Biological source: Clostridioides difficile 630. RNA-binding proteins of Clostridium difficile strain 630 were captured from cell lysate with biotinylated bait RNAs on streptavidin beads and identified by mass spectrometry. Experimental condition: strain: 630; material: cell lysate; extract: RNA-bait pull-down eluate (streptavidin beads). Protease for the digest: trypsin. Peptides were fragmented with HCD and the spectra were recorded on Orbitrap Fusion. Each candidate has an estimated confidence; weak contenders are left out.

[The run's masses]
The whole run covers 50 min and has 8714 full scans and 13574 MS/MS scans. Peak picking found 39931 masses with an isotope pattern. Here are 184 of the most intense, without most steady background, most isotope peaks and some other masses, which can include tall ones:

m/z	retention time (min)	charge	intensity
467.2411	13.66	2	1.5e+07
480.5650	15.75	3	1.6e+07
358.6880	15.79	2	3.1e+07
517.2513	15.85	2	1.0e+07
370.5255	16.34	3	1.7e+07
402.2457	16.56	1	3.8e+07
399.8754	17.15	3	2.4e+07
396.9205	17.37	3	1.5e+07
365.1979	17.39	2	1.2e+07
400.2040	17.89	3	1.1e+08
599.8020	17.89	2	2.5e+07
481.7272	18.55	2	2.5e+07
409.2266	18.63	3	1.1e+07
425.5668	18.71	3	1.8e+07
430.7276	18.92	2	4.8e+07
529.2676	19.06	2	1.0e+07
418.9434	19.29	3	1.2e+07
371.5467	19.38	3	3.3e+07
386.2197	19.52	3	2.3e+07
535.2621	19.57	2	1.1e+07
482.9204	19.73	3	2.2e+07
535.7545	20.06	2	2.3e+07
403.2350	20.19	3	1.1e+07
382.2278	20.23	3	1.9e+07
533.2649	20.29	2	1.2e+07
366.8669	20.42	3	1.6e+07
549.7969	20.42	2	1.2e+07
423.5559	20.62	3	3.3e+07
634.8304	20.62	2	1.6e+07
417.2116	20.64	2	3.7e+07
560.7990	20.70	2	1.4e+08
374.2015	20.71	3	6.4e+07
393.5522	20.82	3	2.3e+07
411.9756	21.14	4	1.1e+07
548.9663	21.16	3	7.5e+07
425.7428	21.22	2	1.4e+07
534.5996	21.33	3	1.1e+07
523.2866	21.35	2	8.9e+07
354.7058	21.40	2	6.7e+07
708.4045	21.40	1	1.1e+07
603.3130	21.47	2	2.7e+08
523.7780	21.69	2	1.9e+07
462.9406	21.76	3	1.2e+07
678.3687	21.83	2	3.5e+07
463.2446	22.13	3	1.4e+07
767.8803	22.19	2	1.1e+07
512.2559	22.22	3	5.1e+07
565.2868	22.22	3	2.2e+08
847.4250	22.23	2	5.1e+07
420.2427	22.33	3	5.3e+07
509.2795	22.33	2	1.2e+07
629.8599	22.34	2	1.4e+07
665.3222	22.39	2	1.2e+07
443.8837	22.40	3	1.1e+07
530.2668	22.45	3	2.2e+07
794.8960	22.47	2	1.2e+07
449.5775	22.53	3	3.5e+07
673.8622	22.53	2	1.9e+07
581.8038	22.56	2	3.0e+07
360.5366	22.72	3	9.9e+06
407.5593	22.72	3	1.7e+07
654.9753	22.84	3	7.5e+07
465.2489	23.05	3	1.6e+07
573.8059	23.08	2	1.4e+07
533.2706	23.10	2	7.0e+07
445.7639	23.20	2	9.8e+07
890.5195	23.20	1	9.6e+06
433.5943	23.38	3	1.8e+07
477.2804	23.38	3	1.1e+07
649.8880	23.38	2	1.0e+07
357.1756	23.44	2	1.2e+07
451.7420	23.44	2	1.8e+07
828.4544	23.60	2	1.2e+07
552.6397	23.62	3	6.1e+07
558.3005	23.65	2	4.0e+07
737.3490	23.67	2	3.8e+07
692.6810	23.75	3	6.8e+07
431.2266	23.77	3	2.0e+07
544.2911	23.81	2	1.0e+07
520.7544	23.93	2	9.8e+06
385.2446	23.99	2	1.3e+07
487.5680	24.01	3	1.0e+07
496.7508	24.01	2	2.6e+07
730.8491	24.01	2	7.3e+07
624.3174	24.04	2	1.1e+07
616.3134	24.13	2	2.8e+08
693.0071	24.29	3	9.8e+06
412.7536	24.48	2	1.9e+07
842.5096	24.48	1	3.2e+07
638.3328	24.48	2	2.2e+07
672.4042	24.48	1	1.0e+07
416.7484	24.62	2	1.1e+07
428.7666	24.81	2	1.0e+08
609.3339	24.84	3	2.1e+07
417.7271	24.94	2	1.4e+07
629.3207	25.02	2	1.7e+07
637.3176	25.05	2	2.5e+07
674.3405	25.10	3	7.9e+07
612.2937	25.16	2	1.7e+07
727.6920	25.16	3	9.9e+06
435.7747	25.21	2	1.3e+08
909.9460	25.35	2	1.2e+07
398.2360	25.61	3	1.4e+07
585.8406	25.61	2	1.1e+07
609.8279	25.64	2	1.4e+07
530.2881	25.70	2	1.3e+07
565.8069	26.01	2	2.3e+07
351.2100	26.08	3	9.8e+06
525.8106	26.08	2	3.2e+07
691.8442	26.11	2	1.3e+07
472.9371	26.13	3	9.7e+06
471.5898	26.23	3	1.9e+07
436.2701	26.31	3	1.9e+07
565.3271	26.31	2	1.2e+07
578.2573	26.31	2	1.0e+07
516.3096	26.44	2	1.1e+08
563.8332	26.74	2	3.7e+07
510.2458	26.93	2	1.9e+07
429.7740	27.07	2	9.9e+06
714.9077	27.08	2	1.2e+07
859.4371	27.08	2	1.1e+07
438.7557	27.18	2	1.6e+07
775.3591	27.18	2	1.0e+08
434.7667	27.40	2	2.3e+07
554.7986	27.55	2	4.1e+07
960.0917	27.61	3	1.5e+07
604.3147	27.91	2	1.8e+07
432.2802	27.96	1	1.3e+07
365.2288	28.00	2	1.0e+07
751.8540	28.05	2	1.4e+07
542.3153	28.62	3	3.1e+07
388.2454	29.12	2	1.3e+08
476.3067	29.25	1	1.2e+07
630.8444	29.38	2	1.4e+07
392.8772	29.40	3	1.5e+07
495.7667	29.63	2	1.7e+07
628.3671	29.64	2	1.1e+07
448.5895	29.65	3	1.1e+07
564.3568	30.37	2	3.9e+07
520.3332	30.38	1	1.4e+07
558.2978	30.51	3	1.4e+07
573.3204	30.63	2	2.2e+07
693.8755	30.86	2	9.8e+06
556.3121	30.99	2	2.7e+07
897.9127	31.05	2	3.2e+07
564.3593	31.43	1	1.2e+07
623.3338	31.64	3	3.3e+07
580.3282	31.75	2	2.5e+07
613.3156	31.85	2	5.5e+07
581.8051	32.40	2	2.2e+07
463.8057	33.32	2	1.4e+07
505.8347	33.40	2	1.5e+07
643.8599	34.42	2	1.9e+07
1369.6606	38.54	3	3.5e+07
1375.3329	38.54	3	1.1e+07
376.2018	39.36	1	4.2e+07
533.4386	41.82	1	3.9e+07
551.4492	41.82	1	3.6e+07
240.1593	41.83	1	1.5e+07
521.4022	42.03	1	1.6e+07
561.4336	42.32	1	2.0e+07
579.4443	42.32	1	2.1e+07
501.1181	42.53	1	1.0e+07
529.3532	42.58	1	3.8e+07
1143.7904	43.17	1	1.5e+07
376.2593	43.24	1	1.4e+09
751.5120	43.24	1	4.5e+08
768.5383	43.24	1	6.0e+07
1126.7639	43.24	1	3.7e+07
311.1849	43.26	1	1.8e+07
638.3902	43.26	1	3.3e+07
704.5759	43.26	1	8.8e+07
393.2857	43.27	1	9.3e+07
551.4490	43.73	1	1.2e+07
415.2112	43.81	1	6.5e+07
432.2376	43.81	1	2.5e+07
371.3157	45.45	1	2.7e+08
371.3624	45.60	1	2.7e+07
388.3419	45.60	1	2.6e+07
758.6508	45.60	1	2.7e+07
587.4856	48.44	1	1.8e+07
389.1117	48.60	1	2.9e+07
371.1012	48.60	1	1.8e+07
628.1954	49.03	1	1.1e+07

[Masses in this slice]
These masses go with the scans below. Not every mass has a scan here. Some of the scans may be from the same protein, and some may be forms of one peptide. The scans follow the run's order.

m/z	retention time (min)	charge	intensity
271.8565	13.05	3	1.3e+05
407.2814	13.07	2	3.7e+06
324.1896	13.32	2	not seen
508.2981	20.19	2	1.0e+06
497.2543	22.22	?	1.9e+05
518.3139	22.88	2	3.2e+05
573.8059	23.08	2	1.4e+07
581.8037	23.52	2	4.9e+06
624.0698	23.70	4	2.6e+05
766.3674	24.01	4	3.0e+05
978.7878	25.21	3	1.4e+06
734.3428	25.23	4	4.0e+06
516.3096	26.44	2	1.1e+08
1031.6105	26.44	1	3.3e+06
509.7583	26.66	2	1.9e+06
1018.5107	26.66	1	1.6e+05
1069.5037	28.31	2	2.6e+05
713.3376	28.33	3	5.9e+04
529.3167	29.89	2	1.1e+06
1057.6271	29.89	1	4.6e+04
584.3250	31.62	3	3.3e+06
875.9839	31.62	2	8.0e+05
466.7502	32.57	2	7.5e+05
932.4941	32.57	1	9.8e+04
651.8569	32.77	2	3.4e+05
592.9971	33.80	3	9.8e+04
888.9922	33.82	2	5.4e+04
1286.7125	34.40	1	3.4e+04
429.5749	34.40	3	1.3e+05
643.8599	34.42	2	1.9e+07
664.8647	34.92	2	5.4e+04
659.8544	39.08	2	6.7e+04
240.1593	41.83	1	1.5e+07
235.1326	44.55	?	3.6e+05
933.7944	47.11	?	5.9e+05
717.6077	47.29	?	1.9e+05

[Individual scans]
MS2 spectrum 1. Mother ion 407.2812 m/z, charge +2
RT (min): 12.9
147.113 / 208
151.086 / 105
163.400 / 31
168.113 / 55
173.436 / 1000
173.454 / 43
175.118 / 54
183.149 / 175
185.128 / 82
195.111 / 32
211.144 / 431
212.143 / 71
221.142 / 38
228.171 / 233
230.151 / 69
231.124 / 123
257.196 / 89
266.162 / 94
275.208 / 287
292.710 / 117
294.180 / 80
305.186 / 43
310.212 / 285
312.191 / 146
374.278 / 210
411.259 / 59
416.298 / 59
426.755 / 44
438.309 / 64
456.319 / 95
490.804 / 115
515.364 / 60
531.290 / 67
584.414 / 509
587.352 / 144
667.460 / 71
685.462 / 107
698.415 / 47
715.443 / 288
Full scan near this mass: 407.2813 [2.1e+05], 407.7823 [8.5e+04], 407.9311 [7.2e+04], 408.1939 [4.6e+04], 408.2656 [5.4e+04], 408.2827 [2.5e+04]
Explained peaks: 147.113 = y1 +K | 275.208 = y2 +K | 374.278 = y3 +V | 584.414 = y5 +PL | 292.710 = y5²⁺ | 685.462 = y6 +T | 230.151 = b2 +KT | 257.196 = y2-H2O | 212.143 = b2-H2O | 294.180 = internal-TPL-H2O | 310.212 = internal-PLV | 312.191 = internal-TPL | 411.259 = internal-TPLV | 438.309 = internal-PLVK
Best candidate: KTPLVKK
ID confidence: 95%

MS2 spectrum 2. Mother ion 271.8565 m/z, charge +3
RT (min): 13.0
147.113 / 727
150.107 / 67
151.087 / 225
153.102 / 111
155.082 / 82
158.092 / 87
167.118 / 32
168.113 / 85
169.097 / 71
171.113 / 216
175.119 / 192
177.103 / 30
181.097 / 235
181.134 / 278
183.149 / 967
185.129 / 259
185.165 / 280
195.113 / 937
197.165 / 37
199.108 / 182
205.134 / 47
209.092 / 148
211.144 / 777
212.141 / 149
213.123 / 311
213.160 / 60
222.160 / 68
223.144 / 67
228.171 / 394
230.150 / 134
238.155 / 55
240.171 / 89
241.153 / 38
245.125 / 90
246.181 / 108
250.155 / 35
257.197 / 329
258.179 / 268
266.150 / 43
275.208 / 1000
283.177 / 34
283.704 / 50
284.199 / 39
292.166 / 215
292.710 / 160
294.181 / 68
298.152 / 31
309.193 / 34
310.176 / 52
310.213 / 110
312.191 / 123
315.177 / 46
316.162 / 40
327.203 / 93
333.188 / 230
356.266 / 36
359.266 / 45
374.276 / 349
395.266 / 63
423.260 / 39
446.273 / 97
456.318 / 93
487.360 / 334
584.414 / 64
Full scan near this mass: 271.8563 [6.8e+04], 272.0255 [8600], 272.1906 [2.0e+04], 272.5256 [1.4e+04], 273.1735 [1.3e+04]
Same neutral mass as scan 1, in a different charge state and at about the same time. Shared peaks include that scan's b2, y1, y2, y3, y5 and y5²⁺.
Explained peaks: 147.113 = y1 +K | 275.208 = y2 +K | 374.276 = y3 +V | 487.360 = y4 +L | 584.414 = y5 +P | 292.710 = y5²⁺ | 230.150 = b2 +KT | 327.203 = b3 +P | 257.197 = y2-H2O | 258.179 = y2-NH3 | 356.266 = y3-H2O | 284.199 = y5-NH3²⁺ | 212.141 = b2-H2O | 213.123 = b2-NH3 | 309.193 = b3-H2O | 310.176 = b3-NH3 | 423.260 = b4-NH3 | 294.181 = internal-TPL-H2O | 310.213 = internal-PLV | 312.191 = internal-TPL
Best candidate: KTPLVKK
ID confidence: 99%

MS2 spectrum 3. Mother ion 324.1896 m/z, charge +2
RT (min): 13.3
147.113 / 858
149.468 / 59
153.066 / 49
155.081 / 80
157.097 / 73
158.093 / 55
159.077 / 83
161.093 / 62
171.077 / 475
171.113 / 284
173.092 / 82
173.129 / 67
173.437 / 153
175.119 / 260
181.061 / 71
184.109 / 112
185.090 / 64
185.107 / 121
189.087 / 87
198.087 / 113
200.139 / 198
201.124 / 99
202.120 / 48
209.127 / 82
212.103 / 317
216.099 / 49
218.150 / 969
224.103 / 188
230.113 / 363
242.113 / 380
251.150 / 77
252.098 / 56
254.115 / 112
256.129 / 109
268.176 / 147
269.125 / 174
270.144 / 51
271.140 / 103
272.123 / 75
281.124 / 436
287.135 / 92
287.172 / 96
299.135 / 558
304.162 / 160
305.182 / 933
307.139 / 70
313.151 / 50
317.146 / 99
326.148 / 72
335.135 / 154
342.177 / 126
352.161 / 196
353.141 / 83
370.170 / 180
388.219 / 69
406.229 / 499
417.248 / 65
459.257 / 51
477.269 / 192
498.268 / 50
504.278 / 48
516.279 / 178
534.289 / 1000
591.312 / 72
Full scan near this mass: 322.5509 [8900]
Explained peaks: 147.113 = y1 +K | 218.150 = y2 +A | 305.182 = y3 +S | 406.229 = y4 +T | 477.269 = y5 +A | 534.289 = y6 +G | 171.113 = b2 +IG | 200.139 = y2-H2O | 201.124 = y2-NH3 | 287.172 = y3-H2O | 388.219 = y4-H2O | 459.257 = y5-H2O | 516.279 = y6-H2O | 155.081 = internal-AT-H2O | 159.077 = internal-SA | 161.093 = internal-TS-CO | 171.077 = internal-TS-H2O | 173.092 = internal-AT | 189.087 = internal-TS | 212.103 = internal-GAT-H2O | 230.113 = internal-GAT | 317.146 = internal-GATS
Best candidate: IGATSAK
ID confidence: 99%

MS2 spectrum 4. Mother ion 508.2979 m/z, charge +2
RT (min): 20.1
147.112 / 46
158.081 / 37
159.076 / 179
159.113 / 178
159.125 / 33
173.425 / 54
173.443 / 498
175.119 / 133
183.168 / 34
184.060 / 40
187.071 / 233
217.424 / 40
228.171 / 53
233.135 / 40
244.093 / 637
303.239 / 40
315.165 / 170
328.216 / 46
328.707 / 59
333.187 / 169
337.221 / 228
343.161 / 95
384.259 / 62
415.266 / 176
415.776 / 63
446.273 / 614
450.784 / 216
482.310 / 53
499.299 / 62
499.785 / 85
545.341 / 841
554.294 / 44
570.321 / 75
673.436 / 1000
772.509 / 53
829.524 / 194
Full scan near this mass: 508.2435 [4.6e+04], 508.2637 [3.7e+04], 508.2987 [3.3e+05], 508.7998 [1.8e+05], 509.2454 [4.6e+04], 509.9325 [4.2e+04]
Explained peaks: 175.119 = y1 +R | 333.187 = y3 +AS | 446.273 = y4 +I | 545.341 = y5 +V | 673.436 = y6 +K | 337.221 = y6²⁺ | 772.509 = y7 +V | 829.524 = y8 +G | 415.266 = y8²⁺ | 450.784 = y9²⁺ +A | 187.071 = b2 +DA | 244.093 = b3 +G | 343.161 = b4 +V | 570.321 = b6 +KV | 328.216 = y6-H2O²⁺ | 328.707 = y6-NH3²⁺ | 159.076 = a2 | 315.165 = a4 | 499.785 = parent-NH3²⁺ | 228.171 = internal-VK | 384.259 = internal-GVKV
Best candidate: DAGVKVIASR
ID confidence: 99%

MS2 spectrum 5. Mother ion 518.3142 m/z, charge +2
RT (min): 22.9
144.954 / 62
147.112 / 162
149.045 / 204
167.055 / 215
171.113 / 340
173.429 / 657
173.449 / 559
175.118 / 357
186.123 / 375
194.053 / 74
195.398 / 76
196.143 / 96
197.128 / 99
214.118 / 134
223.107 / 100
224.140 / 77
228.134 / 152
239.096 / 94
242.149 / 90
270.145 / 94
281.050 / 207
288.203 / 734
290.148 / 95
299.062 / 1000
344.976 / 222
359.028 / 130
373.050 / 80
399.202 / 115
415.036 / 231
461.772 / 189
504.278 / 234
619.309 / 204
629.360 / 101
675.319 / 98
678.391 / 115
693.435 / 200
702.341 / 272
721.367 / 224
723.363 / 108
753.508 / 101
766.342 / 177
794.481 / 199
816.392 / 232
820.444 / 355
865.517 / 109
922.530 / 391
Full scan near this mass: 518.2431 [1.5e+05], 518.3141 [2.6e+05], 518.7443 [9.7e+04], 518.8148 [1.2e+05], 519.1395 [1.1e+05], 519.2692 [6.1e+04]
Against scan 3, the neutral mass is about 388.25 Da heavier. Recurring here: that scan's b2 and y1. Shifted by that mass: scan 3's y3 to 693.435 (y6 here), y4 to 794.481 (y7 here), y5 to 865.517 (y8 here), y6 to 922.530 (y9 here).
Explained peaks: 147.112 = y1 +K | 693.435 = y6 | 794.481 = y7 +T | 865.517 = y8 +A | 922.530 = y9 +G | 461.772 = y9²⁺ | 171.113 = b2 +IG | 242.149 = b3 +A | 629.360 = b7 | 224.140 = b3-H2O
Best candidate: IGATSAKLFK
ID confidence: 99%

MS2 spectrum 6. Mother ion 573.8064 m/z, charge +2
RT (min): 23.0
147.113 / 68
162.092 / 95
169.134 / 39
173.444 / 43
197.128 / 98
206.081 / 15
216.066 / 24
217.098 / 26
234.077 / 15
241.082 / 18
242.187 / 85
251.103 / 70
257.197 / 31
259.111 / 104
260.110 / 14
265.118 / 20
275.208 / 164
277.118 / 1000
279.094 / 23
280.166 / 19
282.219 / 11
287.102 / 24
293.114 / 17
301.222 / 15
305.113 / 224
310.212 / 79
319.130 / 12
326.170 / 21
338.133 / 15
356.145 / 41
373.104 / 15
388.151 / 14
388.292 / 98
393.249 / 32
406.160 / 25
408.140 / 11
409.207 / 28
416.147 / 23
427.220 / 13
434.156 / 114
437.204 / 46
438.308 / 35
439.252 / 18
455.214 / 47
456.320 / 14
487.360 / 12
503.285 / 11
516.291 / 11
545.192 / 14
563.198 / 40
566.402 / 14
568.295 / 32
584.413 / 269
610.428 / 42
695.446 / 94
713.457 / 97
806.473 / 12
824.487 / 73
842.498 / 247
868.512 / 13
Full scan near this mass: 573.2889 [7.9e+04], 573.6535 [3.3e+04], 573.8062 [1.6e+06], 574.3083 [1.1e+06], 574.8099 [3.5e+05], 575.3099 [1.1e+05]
Explained peaks: 147.113 = y1 +K | 275.208 = y2 +K | 388.292 = y3 +I | 487.360 = y4 +V | 584.413 = y5 +P | 713.457 = y6 +E | 842.498 = y7 +E | 503.285 = y8²⁺ +Y | 305.113 = b2 +[+26.0157]-DY | 434.156 = b3 +E | 563.198 = b4 +E | 257.197 = y2-H2O | 695.446 = y6-H2O | 824.487 = y7-H2O | 287.102 = b2-H2O | 416.147 = b3-H2O | 545.192 = b4-H2O | 277.118 = a2 | 406.160 = a3 | 169.134 = internal-PV-CO | 197.128 = internal-PV | 242.187 = internal-IK | 265.118 = internal-YE-CO | 293.114 = internal-YE | 310.212 = internal-PVI | 326.170 = internal-EPV | 338.133 = internal-EEP-H2O | 356.145 = internal-EEP | 438.308 = internal-PVIK | 439.252 = internal-EPVI | 455.214 = internal-EEPV
Best candidate: [+26.0157]-DYEEPVIKK
ID confidence: 75%

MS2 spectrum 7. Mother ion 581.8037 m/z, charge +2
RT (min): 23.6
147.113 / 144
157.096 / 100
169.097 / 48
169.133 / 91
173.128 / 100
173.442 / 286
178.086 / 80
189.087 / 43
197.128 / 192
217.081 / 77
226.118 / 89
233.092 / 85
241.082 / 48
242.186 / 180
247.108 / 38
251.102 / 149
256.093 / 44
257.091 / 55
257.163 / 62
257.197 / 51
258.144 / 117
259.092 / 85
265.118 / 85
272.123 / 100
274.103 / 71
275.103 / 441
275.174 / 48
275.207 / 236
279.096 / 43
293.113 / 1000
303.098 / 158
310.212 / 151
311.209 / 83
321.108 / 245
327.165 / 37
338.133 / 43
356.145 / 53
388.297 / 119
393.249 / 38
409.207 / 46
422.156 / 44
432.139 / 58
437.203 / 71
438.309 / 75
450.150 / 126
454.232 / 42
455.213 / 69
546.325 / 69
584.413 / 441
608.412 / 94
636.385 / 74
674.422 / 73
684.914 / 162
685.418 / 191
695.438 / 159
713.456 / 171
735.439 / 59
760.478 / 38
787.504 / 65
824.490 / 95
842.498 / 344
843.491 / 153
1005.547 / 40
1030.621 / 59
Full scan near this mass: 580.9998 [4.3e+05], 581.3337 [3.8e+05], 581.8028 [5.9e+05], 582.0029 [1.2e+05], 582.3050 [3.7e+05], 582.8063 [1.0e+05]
Explained peaks: 147.113 = y1 +K | 275.207 = y2 +K | 584.413 = y5 +PVI | 713.456 = y6 +E | 842.498 = y7 +E | 321.108 = b2 +[+42.0106]-DY | 450.150 = b3 +E | 257.197 = y2-H2O | 695.438 = y6-H2O | 824.490 = y7-H2O | 303.098 = b2-H2O | 432.139 = b3-H2O | 293.113 = a2 | 422.156 = a3 | 169.133 = internal-PV-CO | 197.128 = internal-PV | 241.082 = internal-EE-H2O | 242.186 = internal-IK | 259.092 = internal-EE | 310.212 = internal-PVI | 338.133 = internal-EEP-H2O | 356.145 = internal-EEP | 438.309 = internal-PVIK | 455.213 = internal-EEPV
Best candidate: [+42.0106]-DYEEPVIKK
ID confidence: 80%

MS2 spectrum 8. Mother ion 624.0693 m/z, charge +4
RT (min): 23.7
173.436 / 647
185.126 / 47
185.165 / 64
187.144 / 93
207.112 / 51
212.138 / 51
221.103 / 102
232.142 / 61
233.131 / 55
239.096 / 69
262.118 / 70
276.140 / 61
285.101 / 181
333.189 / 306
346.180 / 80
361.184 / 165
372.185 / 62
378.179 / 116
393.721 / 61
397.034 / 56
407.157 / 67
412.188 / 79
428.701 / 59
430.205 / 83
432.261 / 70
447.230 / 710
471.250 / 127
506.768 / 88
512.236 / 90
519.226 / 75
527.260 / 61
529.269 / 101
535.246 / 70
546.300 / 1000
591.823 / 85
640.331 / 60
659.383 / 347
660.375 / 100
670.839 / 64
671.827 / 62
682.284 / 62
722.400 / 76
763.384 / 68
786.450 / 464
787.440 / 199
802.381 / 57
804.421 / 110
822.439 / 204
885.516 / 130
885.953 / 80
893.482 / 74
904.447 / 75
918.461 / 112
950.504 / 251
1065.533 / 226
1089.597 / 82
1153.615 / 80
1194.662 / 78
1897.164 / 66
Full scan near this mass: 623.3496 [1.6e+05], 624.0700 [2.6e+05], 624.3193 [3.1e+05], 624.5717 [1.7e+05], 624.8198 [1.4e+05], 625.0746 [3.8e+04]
Explained peaks: 232.142 = y2 +GR | 333.189 = y3 +T | 447.230 = y4 +N | 546.300 = y5 +V | 659.383 = y6 +I | 822.439 = y7 +Y | 893.482 = y8 +A | 950.504 = y9 +G | 1065.533 = y10 +D | 670.839 = y12²⁺ +M[+15.9949]K | 285.101 = b2 +HM[+15.9949] | 512.236 = b4 +IN | 640.331 = b5 +K | 378.179 = b6²⁺ +D | 428.701 = b7²⁺ +T | 1153.615 = b10 +LAI | 430.205 = y4-NH3 | 529.269 = y5-NH3 | 804.421 = y7-H2O | 918.461 = y17-H2O²⁺ | 221.103 = b2-CH4SO | 763.384 = b13-H2O²⁺ | 407.157 = internal-DGAY
Best candidate: HM[+15.9949]INKDTLAIM[+15.9949]KDGAYIVNTGR
ID confidence: 99%

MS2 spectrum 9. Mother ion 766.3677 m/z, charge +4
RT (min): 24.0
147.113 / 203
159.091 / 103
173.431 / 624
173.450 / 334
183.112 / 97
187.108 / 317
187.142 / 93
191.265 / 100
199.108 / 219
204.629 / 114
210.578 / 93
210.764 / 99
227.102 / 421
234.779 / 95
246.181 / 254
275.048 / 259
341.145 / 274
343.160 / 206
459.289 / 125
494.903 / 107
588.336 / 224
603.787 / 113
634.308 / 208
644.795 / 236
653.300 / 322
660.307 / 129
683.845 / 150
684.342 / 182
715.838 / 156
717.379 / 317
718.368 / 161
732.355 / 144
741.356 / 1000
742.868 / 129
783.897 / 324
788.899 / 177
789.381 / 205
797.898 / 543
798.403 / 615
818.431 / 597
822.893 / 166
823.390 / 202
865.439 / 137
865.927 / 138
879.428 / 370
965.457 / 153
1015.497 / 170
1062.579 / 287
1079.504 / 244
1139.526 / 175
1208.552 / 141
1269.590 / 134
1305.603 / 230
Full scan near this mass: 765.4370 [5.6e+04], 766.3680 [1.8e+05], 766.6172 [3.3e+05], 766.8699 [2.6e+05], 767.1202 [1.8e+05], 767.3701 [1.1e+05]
Explained peaks: 147.113 = y1 +K | 246.181 = y2 +V | 459.289 = y4 +NV | 588.336 = y5 +E | 717.379 = y6 +E | 818.431 = y7 +T | 965.457 = y8 +M[+15.9949] | 1079.504 = y9 +N | 1208.552 = y10 +E | 1305.603 = y11 +P | 653.300 = y11²⁺ | 660.307 = b5 | 634.308 = b10²⁺ | 683.845 = b11²⁺ +V | 741.356 = b12²⁺ +D | 797.898 = b13²⁺ +I | 879.428 = b14²⁺ +Y | 644.795 = y11-NH3²⁺ | 732.355 = b12-H2O²⁺ | 788.899 = b13-H2O²⁺ | 789.381 = b13-NH3²⁺ | 199.108 = internal-PE-CO | 227.102 = internal-PE | 341.145 = internal-PEN | 343.160 = internal-DVQ | 159.091 = immonium W | 684.342 = b11²⁺ M+1 | 798.403 = b13²⁺ M+1
Best candidate: KWSEEHKDVQVDIYPENM[+15.9949]TEENVVK
ID confidence: 99%

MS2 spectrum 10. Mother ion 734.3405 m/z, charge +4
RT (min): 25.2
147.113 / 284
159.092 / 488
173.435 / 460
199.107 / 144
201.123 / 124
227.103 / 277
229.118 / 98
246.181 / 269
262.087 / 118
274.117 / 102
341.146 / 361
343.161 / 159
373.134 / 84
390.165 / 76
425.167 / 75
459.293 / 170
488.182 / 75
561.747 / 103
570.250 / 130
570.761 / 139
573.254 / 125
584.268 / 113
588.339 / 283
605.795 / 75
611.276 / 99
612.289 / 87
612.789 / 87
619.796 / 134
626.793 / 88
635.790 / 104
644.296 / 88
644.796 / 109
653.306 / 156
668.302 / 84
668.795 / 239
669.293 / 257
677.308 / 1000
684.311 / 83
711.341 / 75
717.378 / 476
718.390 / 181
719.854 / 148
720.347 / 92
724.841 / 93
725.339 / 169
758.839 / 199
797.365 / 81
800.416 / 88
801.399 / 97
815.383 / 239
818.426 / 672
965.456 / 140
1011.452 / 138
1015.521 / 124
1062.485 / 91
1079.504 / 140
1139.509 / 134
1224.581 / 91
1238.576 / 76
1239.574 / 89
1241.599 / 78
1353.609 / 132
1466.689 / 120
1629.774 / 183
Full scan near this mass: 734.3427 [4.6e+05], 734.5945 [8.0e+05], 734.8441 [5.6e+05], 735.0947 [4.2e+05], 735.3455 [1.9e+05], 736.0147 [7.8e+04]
Against scan 9, the neutral mass is about 128.11 Da lighter. Recurring here: scan 9's y2, y4, y5, y6, y7, y8, y9 and y11²⁺. Moved by the same mass, divided by the ion's charge: scan 9's b10²⁺ to 570.250 (b9²⁺ here), b11²⁺ to 619.796 (b10²⁺ here), b12²⁺ to 677.308 (b11²⁺ here), b14²⁺ to 815.383 (b13²⁺ here).
Explained peaks: 147.113 = y1 +K | 246.181 = y2 +V | 459.293 = y4 +NV | 588.339 = y5 +E | 717.378 = y6 +E | 818.426 = y7 +T | 965.456 = y8 +M[+15.9949] | 1079.504 = y9 +N | 653.306 = y11²⁺ +PE | 274.117 = b2 +WS | 797.365 = b6 | 1011.452 = b8 +DV | 1139.509 = b9 +Q | 570.250 = b9²⁺ | 1238.576 = b10 +V | 619.796 = b10²⁺ | 1353.609 = b11 +D | 677.308 = b11²⁺ | 1466.689 = b12 +I | 1629.774 = b13 +Y | 815.383 = b13²⁺ | 800.416 = y7-H2O | 801.399 = y7-NH3 | 1062.485 = y9-NH3 | 1241.599 = y11-CH4SO | 644.296 = y11-H2O²⁺ | 644.796 = y11-NH3²⁺ | 561.747 = b9-NH3²⁺ | 611.276 = b10-NH3²⁺ | 668.302 = b11-H2O²⁺ | 668.795 = b11-NH3²⁺ | 724.841 = b12-H2O²⁺ | 725.339 = b12-NH3²⁺ | 199.107 = internal-PE-CO | 201.123 = internal-DI-CO | 227.103 = internal-PE | 229.118 = internal-DI | 262.087 = internal-NM[+15.9949] | 341.146 = internal-PEN | 343.161 = internal-DVQ | 373.134 = internal-EEN | 390.165 = internal-YPE | 488.182 = internal-PENM[+15.9949] | 159.092 = immonium W | 669.293 = b11-NH3²⁺ M+1 | 1239.574 = b10 M+1
Best candidate: WSEEHKDVQVDIYPENM[+15.9949]TEENVVK
ID confidence: 99%

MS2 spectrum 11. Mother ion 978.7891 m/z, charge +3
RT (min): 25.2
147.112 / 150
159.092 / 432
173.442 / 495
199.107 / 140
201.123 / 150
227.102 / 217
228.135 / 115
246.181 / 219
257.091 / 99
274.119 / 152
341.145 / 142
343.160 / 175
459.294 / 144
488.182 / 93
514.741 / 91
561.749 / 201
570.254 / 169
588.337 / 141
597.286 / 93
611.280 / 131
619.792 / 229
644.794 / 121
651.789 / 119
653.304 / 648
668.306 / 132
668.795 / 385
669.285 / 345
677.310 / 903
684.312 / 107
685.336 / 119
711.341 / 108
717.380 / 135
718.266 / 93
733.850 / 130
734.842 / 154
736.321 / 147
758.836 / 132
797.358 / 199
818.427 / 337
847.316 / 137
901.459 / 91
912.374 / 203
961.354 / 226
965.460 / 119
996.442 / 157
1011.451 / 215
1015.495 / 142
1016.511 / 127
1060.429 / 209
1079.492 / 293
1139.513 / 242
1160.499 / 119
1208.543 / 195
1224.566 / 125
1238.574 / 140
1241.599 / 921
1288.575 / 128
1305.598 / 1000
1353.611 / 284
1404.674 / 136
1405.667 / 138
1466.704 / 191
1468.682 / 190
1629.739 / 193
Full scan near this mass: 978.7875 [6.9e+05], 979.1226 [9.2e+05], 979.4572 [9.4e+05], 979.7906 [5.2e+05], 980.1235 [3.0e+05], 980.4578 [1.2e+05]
Same neutral mass as scan 10, at another charge and at about the same time. Recurring here: scan 10's y2, y4, y5, y6, y7, y8, y9 and y11²⁺.
Explained peaks: 147.112 = y1 +K | 246.181 = y2 +V | 459.294 = y4 +NV | 588.337 = y5 +E | 717.380 = y6 +E | 818.427 = y7 +T | 965.460 = y8 +M[+15.9949] | 1079.492 = y9 +N | 1208.543 = y10 +E | 1305.598 = y11 +P | 653.304 = y11²⁺ | 1468.682 = y12 +Y | 734.842 = y12²⁺ | 274.119 = b2 +WS | 797.358 = b6 | 912.374 = b7 +D | 1011.451 = b8 +V | 1139.513 = b9 +Q | 570.254 = b9²⁺ | 1238.574 = b10 +V | 619.792 = b10²⁺ | 1353.611 = b11 +D | 677.310 = b11²⁺ | 1466.704 = b12 +I | 733.850 = b12²⁺ | 1629.739 = b13 +Y | 901.459 = y8-CH4SO | 1241.599 = y11-CH4SO | 1288.575 = y11-NH3 | 644.794 = y11-NH3²⁺ | 1404.674 = y12-CH4SO | 561.749 = b9-NH3²⁺ | 611.280 = b10-NH3²⁺ | 668.306 = b11-H2O²⁺ | 668.795 = b11-NH3²⁺ | 199.107 = internal-PE-CO | 227.102 = internal-PE | 228.135 = internal-VQ | 341.145 = internal-PEN | 343.160 = internal-DVQ | 488.182 = internal-PENM[+15.9949] | 159.092 = immonium W | 1405.667 = y12-CH4SO M+1
Best candidate: WSEEHKDVQVDIYPENM[+15.9949]TEENVVK
ID confidence: 99%

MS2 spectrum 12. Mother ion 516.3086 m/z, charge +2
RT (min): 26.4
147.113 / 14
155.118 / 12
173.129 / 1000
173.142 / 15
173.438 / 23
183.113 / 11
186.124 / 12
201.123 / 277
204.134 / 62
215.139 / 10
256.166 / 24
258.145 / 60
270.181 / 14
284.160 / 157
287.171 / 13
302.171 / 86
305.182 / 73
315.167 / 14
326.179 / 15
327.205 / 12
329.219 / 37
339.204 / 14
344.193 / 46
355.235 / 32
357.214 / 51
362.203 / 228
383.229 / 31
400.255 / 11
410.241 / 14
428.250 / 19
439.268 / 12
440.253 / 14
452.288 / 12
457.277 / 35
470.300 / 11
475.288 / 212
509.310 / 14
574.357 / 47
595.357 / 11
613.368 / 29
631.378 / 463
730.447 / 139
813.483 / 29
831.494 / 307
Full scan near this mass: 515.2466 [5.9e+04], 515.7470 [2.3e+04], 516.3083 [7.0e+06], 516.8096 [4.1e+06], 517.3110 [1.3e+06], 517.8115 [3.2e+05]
Explained peaks: 147.113 = y1 +K | 204.134 = y2 +G | 305.182 = y3 +T | 362.203 = y4 +G | 475.288 = y5 +I | 574.357 = y6 +V | 631.378 = y7 +G | 730.447 = y8 +V | 831.494 = y9 +T | 201.123 = b2 +SI | 302.171 = b3 +T | 186.124 = y2-H2O | 287.171 = y3-H2O | 344.193 = y4-H2O | 457.277 = y5-H2O | 613.368 = y7-H2O | 357.214 = y8-NH3²⁺ | 813.483 = y9-H2O | 183.113 = b2-H2O | 284.160 = b3-H2O | 383.229 = b4-H2O | 440.253 = b5-H2O | 173.129 = a2 | 215.139 = internal-IT | 256.166 = internal-VGV | 258.145 = internal-TVG | 270.181 = internal-GVI | 327.205 = internal-GVIG
Best candidate: SITVGVIGTGK
ID confidence: 99%

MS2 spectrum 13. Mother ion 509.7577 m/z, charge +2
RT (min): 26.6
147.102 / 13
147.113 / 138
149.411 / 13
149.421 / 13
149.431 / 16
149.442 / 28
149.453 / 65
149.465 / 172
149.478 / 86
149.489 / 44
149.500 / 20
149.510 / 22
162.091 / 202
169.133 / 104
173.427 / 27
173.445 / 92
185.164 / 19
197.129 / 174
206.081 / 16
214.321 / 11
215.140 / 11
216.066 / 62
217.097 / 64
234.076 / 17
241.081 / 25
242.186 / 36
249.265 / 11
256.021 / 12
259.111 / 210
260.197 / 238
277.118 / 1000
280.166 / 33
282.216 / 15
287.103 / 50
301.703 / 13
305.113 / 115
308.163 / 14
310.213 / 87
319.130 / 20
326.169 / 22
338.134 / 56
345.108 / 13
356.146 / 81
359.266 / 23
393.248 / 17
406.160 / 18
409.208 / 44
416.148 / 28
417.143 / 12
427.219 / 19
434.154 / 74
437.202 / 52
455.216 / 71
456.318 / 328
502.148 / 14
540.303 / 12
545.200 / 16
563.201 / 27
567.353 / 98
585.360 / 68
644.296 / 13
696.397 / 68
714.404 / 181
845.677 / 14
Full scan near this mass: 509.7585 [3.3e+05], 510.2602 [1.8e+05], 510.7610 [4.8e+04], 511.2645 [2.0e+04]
Explained peaks: 147.113 = y1 +K | 260.197 = y2 +I | 359.266 = y3 +V | 456.318 = y4 +P | 585.360 = y5 +E | 714.404 = y6 +E | 305.113 = b2 +[+26.0157]-DY | 434.154 = b3 +E | 563.201 = b4 +E | 242.186 = y2-H2O | 567.353 = y5-H2O | 696.397 = y6-H2O | 287.103 = b2-H2O | 416.148 = b3-H2O | 277.118 = a2 | 406.160 = a3 | 169.133 = internal-PV-CO | 197.129 = internal-PV | 308.163 = internal-EPV-H2O | 310.213 = internal-PVI | 326.169 = internal-EPV | 338.134 = internal-EEP-H2O | 356.146 = internal-EEP | 455.216 = internal-EEPV
Best candidate: [+26.0157]-DYEEPVIK
ID confidence: 85%

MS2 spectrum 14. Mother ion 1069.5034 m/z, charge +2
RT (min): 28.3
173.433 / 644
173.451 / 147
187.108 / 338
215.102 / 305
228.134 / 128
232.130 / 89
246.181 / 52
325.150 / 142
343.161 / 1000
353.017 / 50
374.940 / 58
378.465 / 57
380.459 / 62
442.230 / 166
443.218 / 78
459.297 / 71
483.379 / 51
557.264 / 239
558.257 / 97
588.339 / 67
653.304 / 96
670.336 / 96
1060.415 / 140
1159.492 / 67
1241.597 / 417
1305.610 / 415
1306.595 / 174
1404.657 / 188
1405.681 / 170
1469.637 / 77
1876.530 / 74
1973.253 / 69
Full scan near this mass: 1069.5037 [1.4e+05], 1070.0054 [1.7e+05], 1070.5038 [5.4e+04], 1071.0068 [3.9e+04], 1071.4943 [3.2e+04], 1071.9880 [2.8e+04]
Relative to scan 10, this peptide measures about 796.34 Da lighter. Recurring here: scan 10's y2, y4, y5 and y11²⁺. Moved by the same mass: scan 10's b9 to 343.161 (b3 here), b10 to 442.230 (b4 here), b11 to 557.264 (b5 here), b12 to 670.336 (b6 here).
Explained peaks: 246.181 = y2 +VK | 459.297 = y4 +NV | 588.339 = y5 +E | 1305.610 = y11 | 653.304 = y11²⁺ | 215.102 = b2 +DV | 343.161 = b3 +Q | 442.230 = b4 +V | 557.264 = b5 +D | 670.336 = b6 +I | 1241.597 = y11-CH4SO | 1404.657 = y12-CH4SO | 325.150 = b3-H2O | 187.108 = a2 | 228.134 = internal-VQ
Best candidate: DVQVDIYPENM[+15.9949]TEENVVK
ID confidence: 99%

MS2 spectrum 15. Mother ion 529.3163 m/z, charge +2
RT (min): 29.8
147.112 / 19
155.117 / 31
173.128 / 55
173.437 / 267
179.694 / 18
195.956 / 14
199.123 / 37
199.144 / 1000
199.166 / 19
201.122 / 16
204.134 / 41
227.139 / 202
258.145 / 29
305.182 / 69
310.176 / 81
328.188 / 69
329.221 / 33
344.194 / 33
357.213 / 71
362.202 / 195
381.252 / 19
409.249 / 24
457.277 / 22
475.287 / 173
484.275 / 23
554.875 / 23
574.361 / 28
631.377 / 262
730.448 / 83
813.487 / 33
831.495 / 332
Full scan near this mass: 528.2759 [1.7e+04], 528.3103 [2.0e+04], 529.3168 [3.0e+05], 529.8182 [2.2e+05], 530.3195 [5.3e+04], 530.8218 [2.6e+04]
Against scan 12, this peptide measures about 26.02 Da heavier. The peaks in common include that scan's y2, y3, y4, y5, y6, y7, y8 and y9. Moved by the same mass: scan 12's b2 to 227.139, b3 to 328.188.
Explained peaks: 147.112 = y1 +K | 204.134 = y2 +G | 305.182 = y3 +T | 362.202 = y4 +G | 475.287 = y5 +I | 574.361 = y6 +V | 631.377 = y7 +G | 730.448 = y8 +V | 831.495 = y9 +T | 227.139 = b2 +[+26.0157]-SI | 328.188 = b3 +T | 484.275 = b5 +VG | 344.194 = y4-H2O | 457.277 = y5-H2O | 357.213 = y8-NH3²⁺ | 813.487 = y9-H2O | 310.176 = b3-H2O | 409.249 = b4-H2O | 199.144 = a2 | 173.128 = internal-TV-CO | 201.122 = internal-TV | 258.145 = internal-TVG
Best candidate: [+26.0157]-SITVGVIGTGK
ID confidence: 85%

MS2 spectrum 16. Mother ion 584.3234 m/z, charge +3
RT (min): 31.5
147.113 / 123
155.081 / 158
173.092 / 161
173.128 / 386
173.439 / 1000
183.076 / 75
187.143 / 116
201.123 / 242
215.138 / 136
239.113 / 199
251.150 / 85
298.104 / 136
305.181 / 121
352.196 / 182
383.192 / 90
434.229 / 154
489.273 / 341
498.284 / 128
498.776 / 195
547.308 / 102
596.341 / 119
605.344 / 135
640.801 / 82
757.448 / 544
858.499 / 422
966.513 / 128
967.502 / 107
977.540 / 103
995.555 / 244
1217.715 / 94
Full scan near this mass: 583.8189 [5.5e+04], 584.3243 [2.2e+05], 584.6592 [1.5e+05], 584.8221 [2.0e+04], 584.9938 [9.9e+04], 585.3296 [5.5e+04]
Explained peaks: 147.113 = y1 +K | 305.181 = y3 +GT | 434.229 = y4 +E | 547.308 = y5 +L | 757.448 = y7 +PL | 858.499 = y8 +T | 995.555 = y9 +H | 498.284 = y9²⁺ | 605.344 = y11²⁺ +TL | 977.540 = y9-H2O | 489.273 = y9-H2O²⁺ | 596.341 = y11-H2O²⁺ | 183.076 = b2-H2O | 298.104 = b3-H2O | 173.092 = a2 | 187.143 = internal-IT-CO | 215.138 = internal-IT | 239.113 = internal-HT | 251.150 = internal-LH | 352.196 = internal-TLH
Best candidate: EADLITLHTPLLEGTK
ID confidence: 99%

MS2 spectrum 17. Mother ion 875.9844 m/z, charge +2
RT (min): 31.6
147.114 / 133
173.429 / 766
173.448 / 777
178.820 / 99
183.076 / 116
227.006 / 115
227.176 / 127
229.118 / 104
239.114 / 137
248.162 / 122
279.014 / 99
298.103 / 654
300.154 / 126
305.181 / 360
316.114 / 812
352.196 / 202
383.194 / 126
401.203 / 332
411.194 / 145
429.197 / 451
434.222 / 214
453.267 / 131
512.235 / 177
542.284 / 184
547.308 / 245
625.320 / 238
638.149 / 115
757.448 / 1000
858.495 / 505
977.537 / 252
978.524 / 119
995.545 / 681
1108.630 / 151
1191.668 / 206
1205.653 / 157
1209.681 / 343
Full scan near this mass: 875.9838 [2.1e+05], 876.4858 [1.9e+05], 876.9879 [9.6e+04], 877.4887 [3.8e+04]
Same neutral mass as scan 16, in a different charge state and at about the same time. Shared peaks include scan 16's y1, y3, y4, y5, y7, y8 and y9.
Explained peaks: 147.114 = y1 +K | 248.162 = y2 +T | 305.181 = y3 +G | 434.222 = y4 +E | 547.308 = y5 +L | 757.448 = y7 +PL | 858.495 = y8 +T | 995.545 = y9 +H | 1108.630 = y10 +L | 1209.681 = y11 +T | 316.114 = b3 +EAD | 429.197 = b4 +L | 542.284 = b5 +I | 977.537 = y9-H2O | 978.524 = y9-NH3 | 1191.668 = y11-H2O | 183.076 = b2-H2O | 298.103 = b3-H2O | 411.194 = b4-H2O | 625.320 = b6-H2O | 401.203 = a4 | 227.176 = internal-LI | 229.118 = internal-DL | 239.114 = internal-HT | 300.154 = internal-ADL | 352.196 = internal-TLH
Best candidate: EADLITLHTPLLEGTK
ID confidence: 99%

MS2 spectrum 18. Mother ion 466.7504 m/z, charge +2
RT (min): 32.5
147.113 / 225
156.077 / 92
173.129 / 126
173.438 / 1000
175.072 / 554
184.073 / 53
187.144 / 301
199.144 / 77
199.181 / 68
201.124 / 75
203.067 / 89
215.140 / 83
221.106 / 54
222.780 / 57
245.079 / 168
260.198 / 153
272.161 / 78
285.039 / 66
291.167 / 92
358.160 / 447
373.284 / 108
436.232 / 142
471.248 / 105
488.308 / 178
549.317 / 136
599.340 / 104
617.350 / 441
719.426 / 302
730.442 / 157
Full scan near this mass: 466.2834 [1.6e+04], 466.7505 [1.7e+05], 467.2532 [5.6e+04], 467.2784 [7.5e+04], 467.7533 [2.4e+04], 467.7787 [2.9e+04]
Explained peaks: 147.113 = y1 +K | 260.198 = y2 +L | 373.284 = y3 +L | 488.308 = y4 +D | 617.350 = y5 +E | 730.442 = y6 +L | 203.067 = b2 +DS | 599.340 = y5-H2O | 175.072 = a2 | 358.160 = internal-LED | 471.248 = internal-LEDL
Best candidate: DSLEDLLK
ID confidence: 99%
Further peaks fit a co-eluting peptide: TLGLIGFGR, 2+, precursor 467.28. Ions: 215.140 = b2 | 272.161 = b3 | 436.232 = y4 | 549.317 = y5 | 719.426 = y7

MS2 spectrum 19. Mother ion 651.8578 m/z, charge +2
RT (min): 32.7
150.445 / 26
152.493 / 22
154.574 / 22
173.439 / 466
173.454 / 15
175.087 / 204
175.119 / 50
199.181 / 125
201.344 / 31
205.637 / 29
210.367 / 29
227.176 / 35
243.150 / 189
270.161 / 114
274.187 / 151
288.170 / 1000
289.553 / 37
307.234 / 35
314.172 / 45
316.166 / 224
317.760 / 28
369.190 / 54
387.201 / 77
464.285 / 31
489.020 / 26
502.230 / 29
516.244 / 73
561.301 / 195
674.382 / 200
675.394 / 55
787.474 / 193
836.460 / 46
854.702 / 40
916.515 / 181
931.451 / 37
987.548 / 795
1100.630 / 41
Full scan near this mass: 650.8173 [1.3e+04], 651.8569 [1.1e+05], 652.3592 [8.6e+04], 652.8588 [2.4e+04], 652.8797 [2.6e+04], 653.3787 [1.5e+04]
Explained peaks: 175.119 = y1 +R | 274.187 = y2 +V | 561.301 = y5 +GTE | 674.382 = y6 +L | 787.474 = y7 +L | 916.515 = y8 +E | 987.548 = y9 +A | 1100.630 = y10 +I | 316.166 = b2 +W[+15.9949]I | 387.201 = b3 +A | 516.244 = b4 +E | 369.190 = b3-H2O | 175.087 = a1 | 288.170 = a2 | 199.181 = internal-LL-CO | 227.176 = internal-LL | 314.172 = internal-IAE
Best candidate: W[+15.9949]IAELLGTEVR
ID confidence: 90%

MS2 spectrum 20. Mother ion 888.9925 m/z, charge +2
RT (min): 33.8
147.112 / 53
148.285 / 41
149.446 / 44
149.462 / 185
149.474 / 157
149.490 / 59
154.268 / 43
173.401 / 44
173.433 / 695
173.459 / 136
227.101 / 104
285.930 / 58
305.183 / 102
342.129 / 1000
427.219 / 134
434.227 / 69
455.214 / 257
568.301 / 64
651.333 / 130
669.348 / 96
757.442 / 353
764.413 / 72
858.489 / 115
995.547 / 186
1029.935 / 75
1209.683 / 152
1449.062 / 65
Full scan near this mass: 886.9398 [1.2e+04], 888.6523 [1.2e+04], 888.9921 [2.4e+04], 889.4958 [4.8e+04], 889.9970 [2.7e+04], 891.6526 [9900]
Against scan 17, the neutral mass is about 26.02 Da heavier. The peaks in common include that scan's y1, y3, y4, y7, y8, y9 and y11. Shifted by that mass: that scan's b3 to 342.129, b4 to 455.214, b5 to 568.301.
Explained peaks: 147.112 = y1 +K | 305.183 = y3 +GT | 434.227 = y4 +E | 757.442 = y7 +PLL | 858.489 = y8 +T | 995.547 = y9 +H | 1209.683 = y11 +TL | 227.101 = b2 +[+26.0157]-EA | 342.129 = b3 +D | 455.214 = b4 +L | 568.301 = b5 +I | 669.348 = b6 +T | 651.333 = b6-H2O | 764.413 = b7-H2O | 427.219 = a4
Best candidate: [+26.0157]-EADLITLHTPLLEGTK
ID confidence: 90%

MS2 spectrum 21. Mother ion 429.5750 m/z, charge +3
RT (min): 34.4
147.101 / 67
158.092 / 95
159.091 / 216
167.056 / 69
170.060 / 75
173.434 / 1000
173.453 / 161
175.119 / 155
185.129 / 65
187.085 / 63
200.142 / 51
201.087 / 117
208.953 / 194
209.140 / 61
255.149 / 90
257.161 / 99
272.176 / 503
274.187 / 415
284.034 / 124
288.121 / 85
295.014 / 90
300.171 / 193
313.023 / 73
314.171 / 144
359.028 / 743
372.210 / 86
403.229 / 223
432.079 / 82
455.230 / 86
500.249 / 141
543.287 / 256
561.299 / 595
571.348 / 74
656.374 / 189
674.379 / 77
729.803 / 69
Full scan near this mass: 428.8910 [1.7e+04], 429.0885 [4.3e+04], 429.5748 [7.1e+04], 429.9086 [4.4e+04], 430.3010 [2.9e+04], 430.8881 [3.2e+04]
Against scan 19, this peptide measures about 16.00 Da lighter. The peaks in common include that scan's y1, y2, y5 and y6. Shifted by that mass: that scan's b2 to 300.171, b4 to 500.249.
Explained peaks: 175.119 = y1 +R | 274.187 = y2 +V | 403.229 = y3 +E | 561.299 = y5 +GT | 674.379 = y6 +L | 300.171 = b2 +WI | 500.249 = b4 +AE | 158.092 = y1-NH3 | 257.161 = y2-NH3 | 543.287 = y5-H2O | 656.374 = y6-H2O | 272.176 = a2 | 185.129 = internal-IA | 201.087 = internal-AE | 288.121 = internal-GTE | 314.171 = internal-IAE | 159.091 = immonium W
Best candidate: WIAELLGTEVR
ID confidence: 99%

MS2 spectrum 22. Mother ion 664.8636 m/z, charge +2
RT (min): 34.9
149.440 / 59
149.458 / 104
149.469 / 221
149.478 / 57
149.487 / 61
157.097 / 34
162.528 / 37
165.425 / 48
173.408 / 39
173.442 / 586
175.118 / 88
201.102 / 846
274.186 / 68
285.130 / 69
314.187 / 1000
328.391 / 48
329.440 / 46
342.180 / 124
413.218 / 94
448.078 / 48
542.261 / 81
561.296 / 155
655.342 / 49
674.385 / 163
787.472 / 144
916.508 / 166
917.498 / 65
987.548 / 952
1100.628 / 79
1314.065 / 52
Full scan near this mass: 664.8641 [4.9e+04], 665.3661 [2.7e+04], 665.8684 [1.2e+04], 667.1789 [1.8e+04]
Compared with scan 21, the neutral mass is about 42.01 Da heavier. Recurring here: scan 21's y1, y2, y5 and y6. Shifted by that mass: that scan's b2 to 342.180, b4 to 542.261.
Explained peaks: 175.118 = y1 +R | 274.186 = y2 +V | 561.296 = y5 +GTE | 674.385 = y6 +L | 787.472 = y7 +L | 916.508 = y8 +E | 987.548 = y9 +A | 1100.628 = y10 +I | 342.180 = b2 +[+42.0106]-WI | 413.218 = b3 +A | 542.261 = b4 +E | 655.342 = b5 +L | 201.102 = a1 | 314.187 = a2
Best candidate: [+42.0106]-WIAELLGTEVR
ID confidence: 90%

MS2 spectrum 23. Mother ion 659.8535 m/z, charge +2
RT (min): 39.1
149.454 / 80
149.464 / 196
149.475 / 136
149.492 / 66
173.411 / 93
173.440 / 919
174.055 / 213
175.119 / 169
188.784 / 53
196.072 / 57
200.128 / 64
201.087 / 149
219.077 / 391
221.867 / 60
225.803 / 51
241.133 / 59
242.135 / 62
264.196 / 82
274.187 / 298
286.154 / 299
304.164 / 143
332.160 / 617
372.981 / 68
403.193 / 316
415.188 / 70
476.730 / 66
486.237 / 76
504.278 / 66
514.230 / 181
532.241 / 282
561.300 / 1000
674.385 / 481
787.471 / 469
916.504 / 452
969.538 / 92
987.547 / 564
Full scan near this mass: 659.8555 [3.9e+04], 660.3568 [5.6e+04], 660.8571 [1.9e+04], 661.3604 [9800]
Relative to scan 21, the neutral mass is about 31.99 Da heavier. The peaks in common include scan 21's y1, y2, y5 and y6. Moved by the same mass: that scan's b2 to 332.160, b4 to 532.241.
Explained peaks: 175.119 = y1 +R | 274.187 = y2 +V | 504.278 = y4 +TE | 561.300 = y5 +G | 674.385 = y6 +L | 787.471 = y7 +L | 916.504 = y8 +E | 987.547 = y9 +A | 332.160 = b2 +W[+31.9898]I | 403.193 = b3 +A | 532.241 = b4 +E | 969.538 = y9-H2O | 514.230 = b4-H2O | 304.164 = a2 | 201.087 = internal-AE
Best candidate: W[+31.9898]IAELLGTEVR
ID confidence: 90%

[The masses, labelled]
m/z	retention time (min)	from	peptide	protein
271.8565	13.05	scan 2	KTPLVKK	ldhA
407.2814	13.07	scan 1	KTPLVKK	ldhA
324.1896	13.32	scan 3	IGATSAK	ldhA
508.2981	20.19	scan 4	DAGVKVIASR	ldhA
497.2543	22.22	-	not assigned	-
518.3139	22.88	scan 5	IGATSAKLFK	ldhA
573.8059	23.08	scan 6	[+26.0157]-DYEEPVIKK (uncertain)	ldhA, if the peptide is right
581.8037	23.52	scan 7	[+42.0106]-DYEEPVIKK (uncertain)	ldhA, if the peptide is right
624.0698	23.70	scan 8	HM[+15.9949]INKDTLAIM[+15.9949]KDGAYIVNTGR	ldhA
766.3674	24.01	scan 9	KWSEEHKDVQVDIYPENM[+15.9949]TEENVVK	ldhA
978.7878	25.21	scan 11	WSEEHKDVQVDIYPENM[+15.9949]TEENVVK	ldhA
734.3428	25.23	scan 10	WSEEHKDVQVDIYPENM[+15.9949]TEENVVK	ldhA
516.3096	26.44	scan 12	SITVGVIGTGK	ldhA
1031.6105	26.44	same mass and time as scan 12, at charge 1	SITVGVIGTGK	ldhA
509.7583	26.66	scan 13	[+26.0157]-DYEEPVIK	ldhA
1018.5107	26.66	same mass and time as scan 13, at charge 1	[+26.0157]-DYEEPVIK	ldhA
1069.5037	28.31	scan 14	DVQVDIYPENM[+15.9949]TEENVVK	ldhA
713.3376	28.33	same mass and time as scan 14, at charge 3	DVQVDIYPENM[+15.9949]TEENVVK	ldhA
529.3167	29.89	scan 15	[+26.0157]-SITVGVIGTGK	ldhA
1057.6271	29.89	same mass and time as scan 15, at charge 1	[+26.0157]-SITVGVIGTGK	ldhA
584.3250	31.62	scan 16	EADLITLHTPLLEGTK	ldhA
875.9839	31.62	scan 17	EADLITLHTPLLEGTK	ldhA
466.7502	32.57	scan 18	DSLEDLLK	ldhA
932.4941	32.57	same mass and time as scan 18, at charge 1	DSLEDLLK	ldhA
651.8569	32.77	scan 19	W[+15.9949]IAELLGTEVR	ldhA
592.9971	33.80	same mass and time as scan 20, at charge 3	[+26.0157]-EADLITLHTPLLEGTK	ldhA
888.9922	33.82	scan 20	[+26.0157]-EADLITLHTPLLEGTK	ldhA
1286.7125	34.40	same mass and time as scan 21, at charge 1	WIAELLGTEVR	ldhA
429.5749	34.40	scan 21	WIAELLGTEVR	ldhA
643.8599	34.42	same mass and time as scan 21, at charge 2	WIAELLGTEVR	ldhA
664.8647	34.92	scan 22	[+42.0106]-WIAELLGTEVR	ldhA
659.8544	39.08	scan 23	W[+31.9898]IAELLGTEVR	ldhA
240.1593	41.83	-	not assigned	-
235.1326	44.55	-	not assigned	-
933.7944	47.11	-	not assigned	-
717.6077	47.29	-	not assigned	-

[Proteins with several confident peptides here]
- Scans 1, 2, 3, 4, 5, 8, 9, 10, 11, 12, 13, 14, 15, 16, 17, 18, 19, 20, 21, 22 and 23: 13 peptides of D-2-hydroxyacid dehydrogenase (NAD(+)) (ldhA, Q5U922). These scans cover residues 10-42, 68-77, 121-127, 136-167 and 192-237 of its 332 residues. Scans 6 and 7 may belong here too.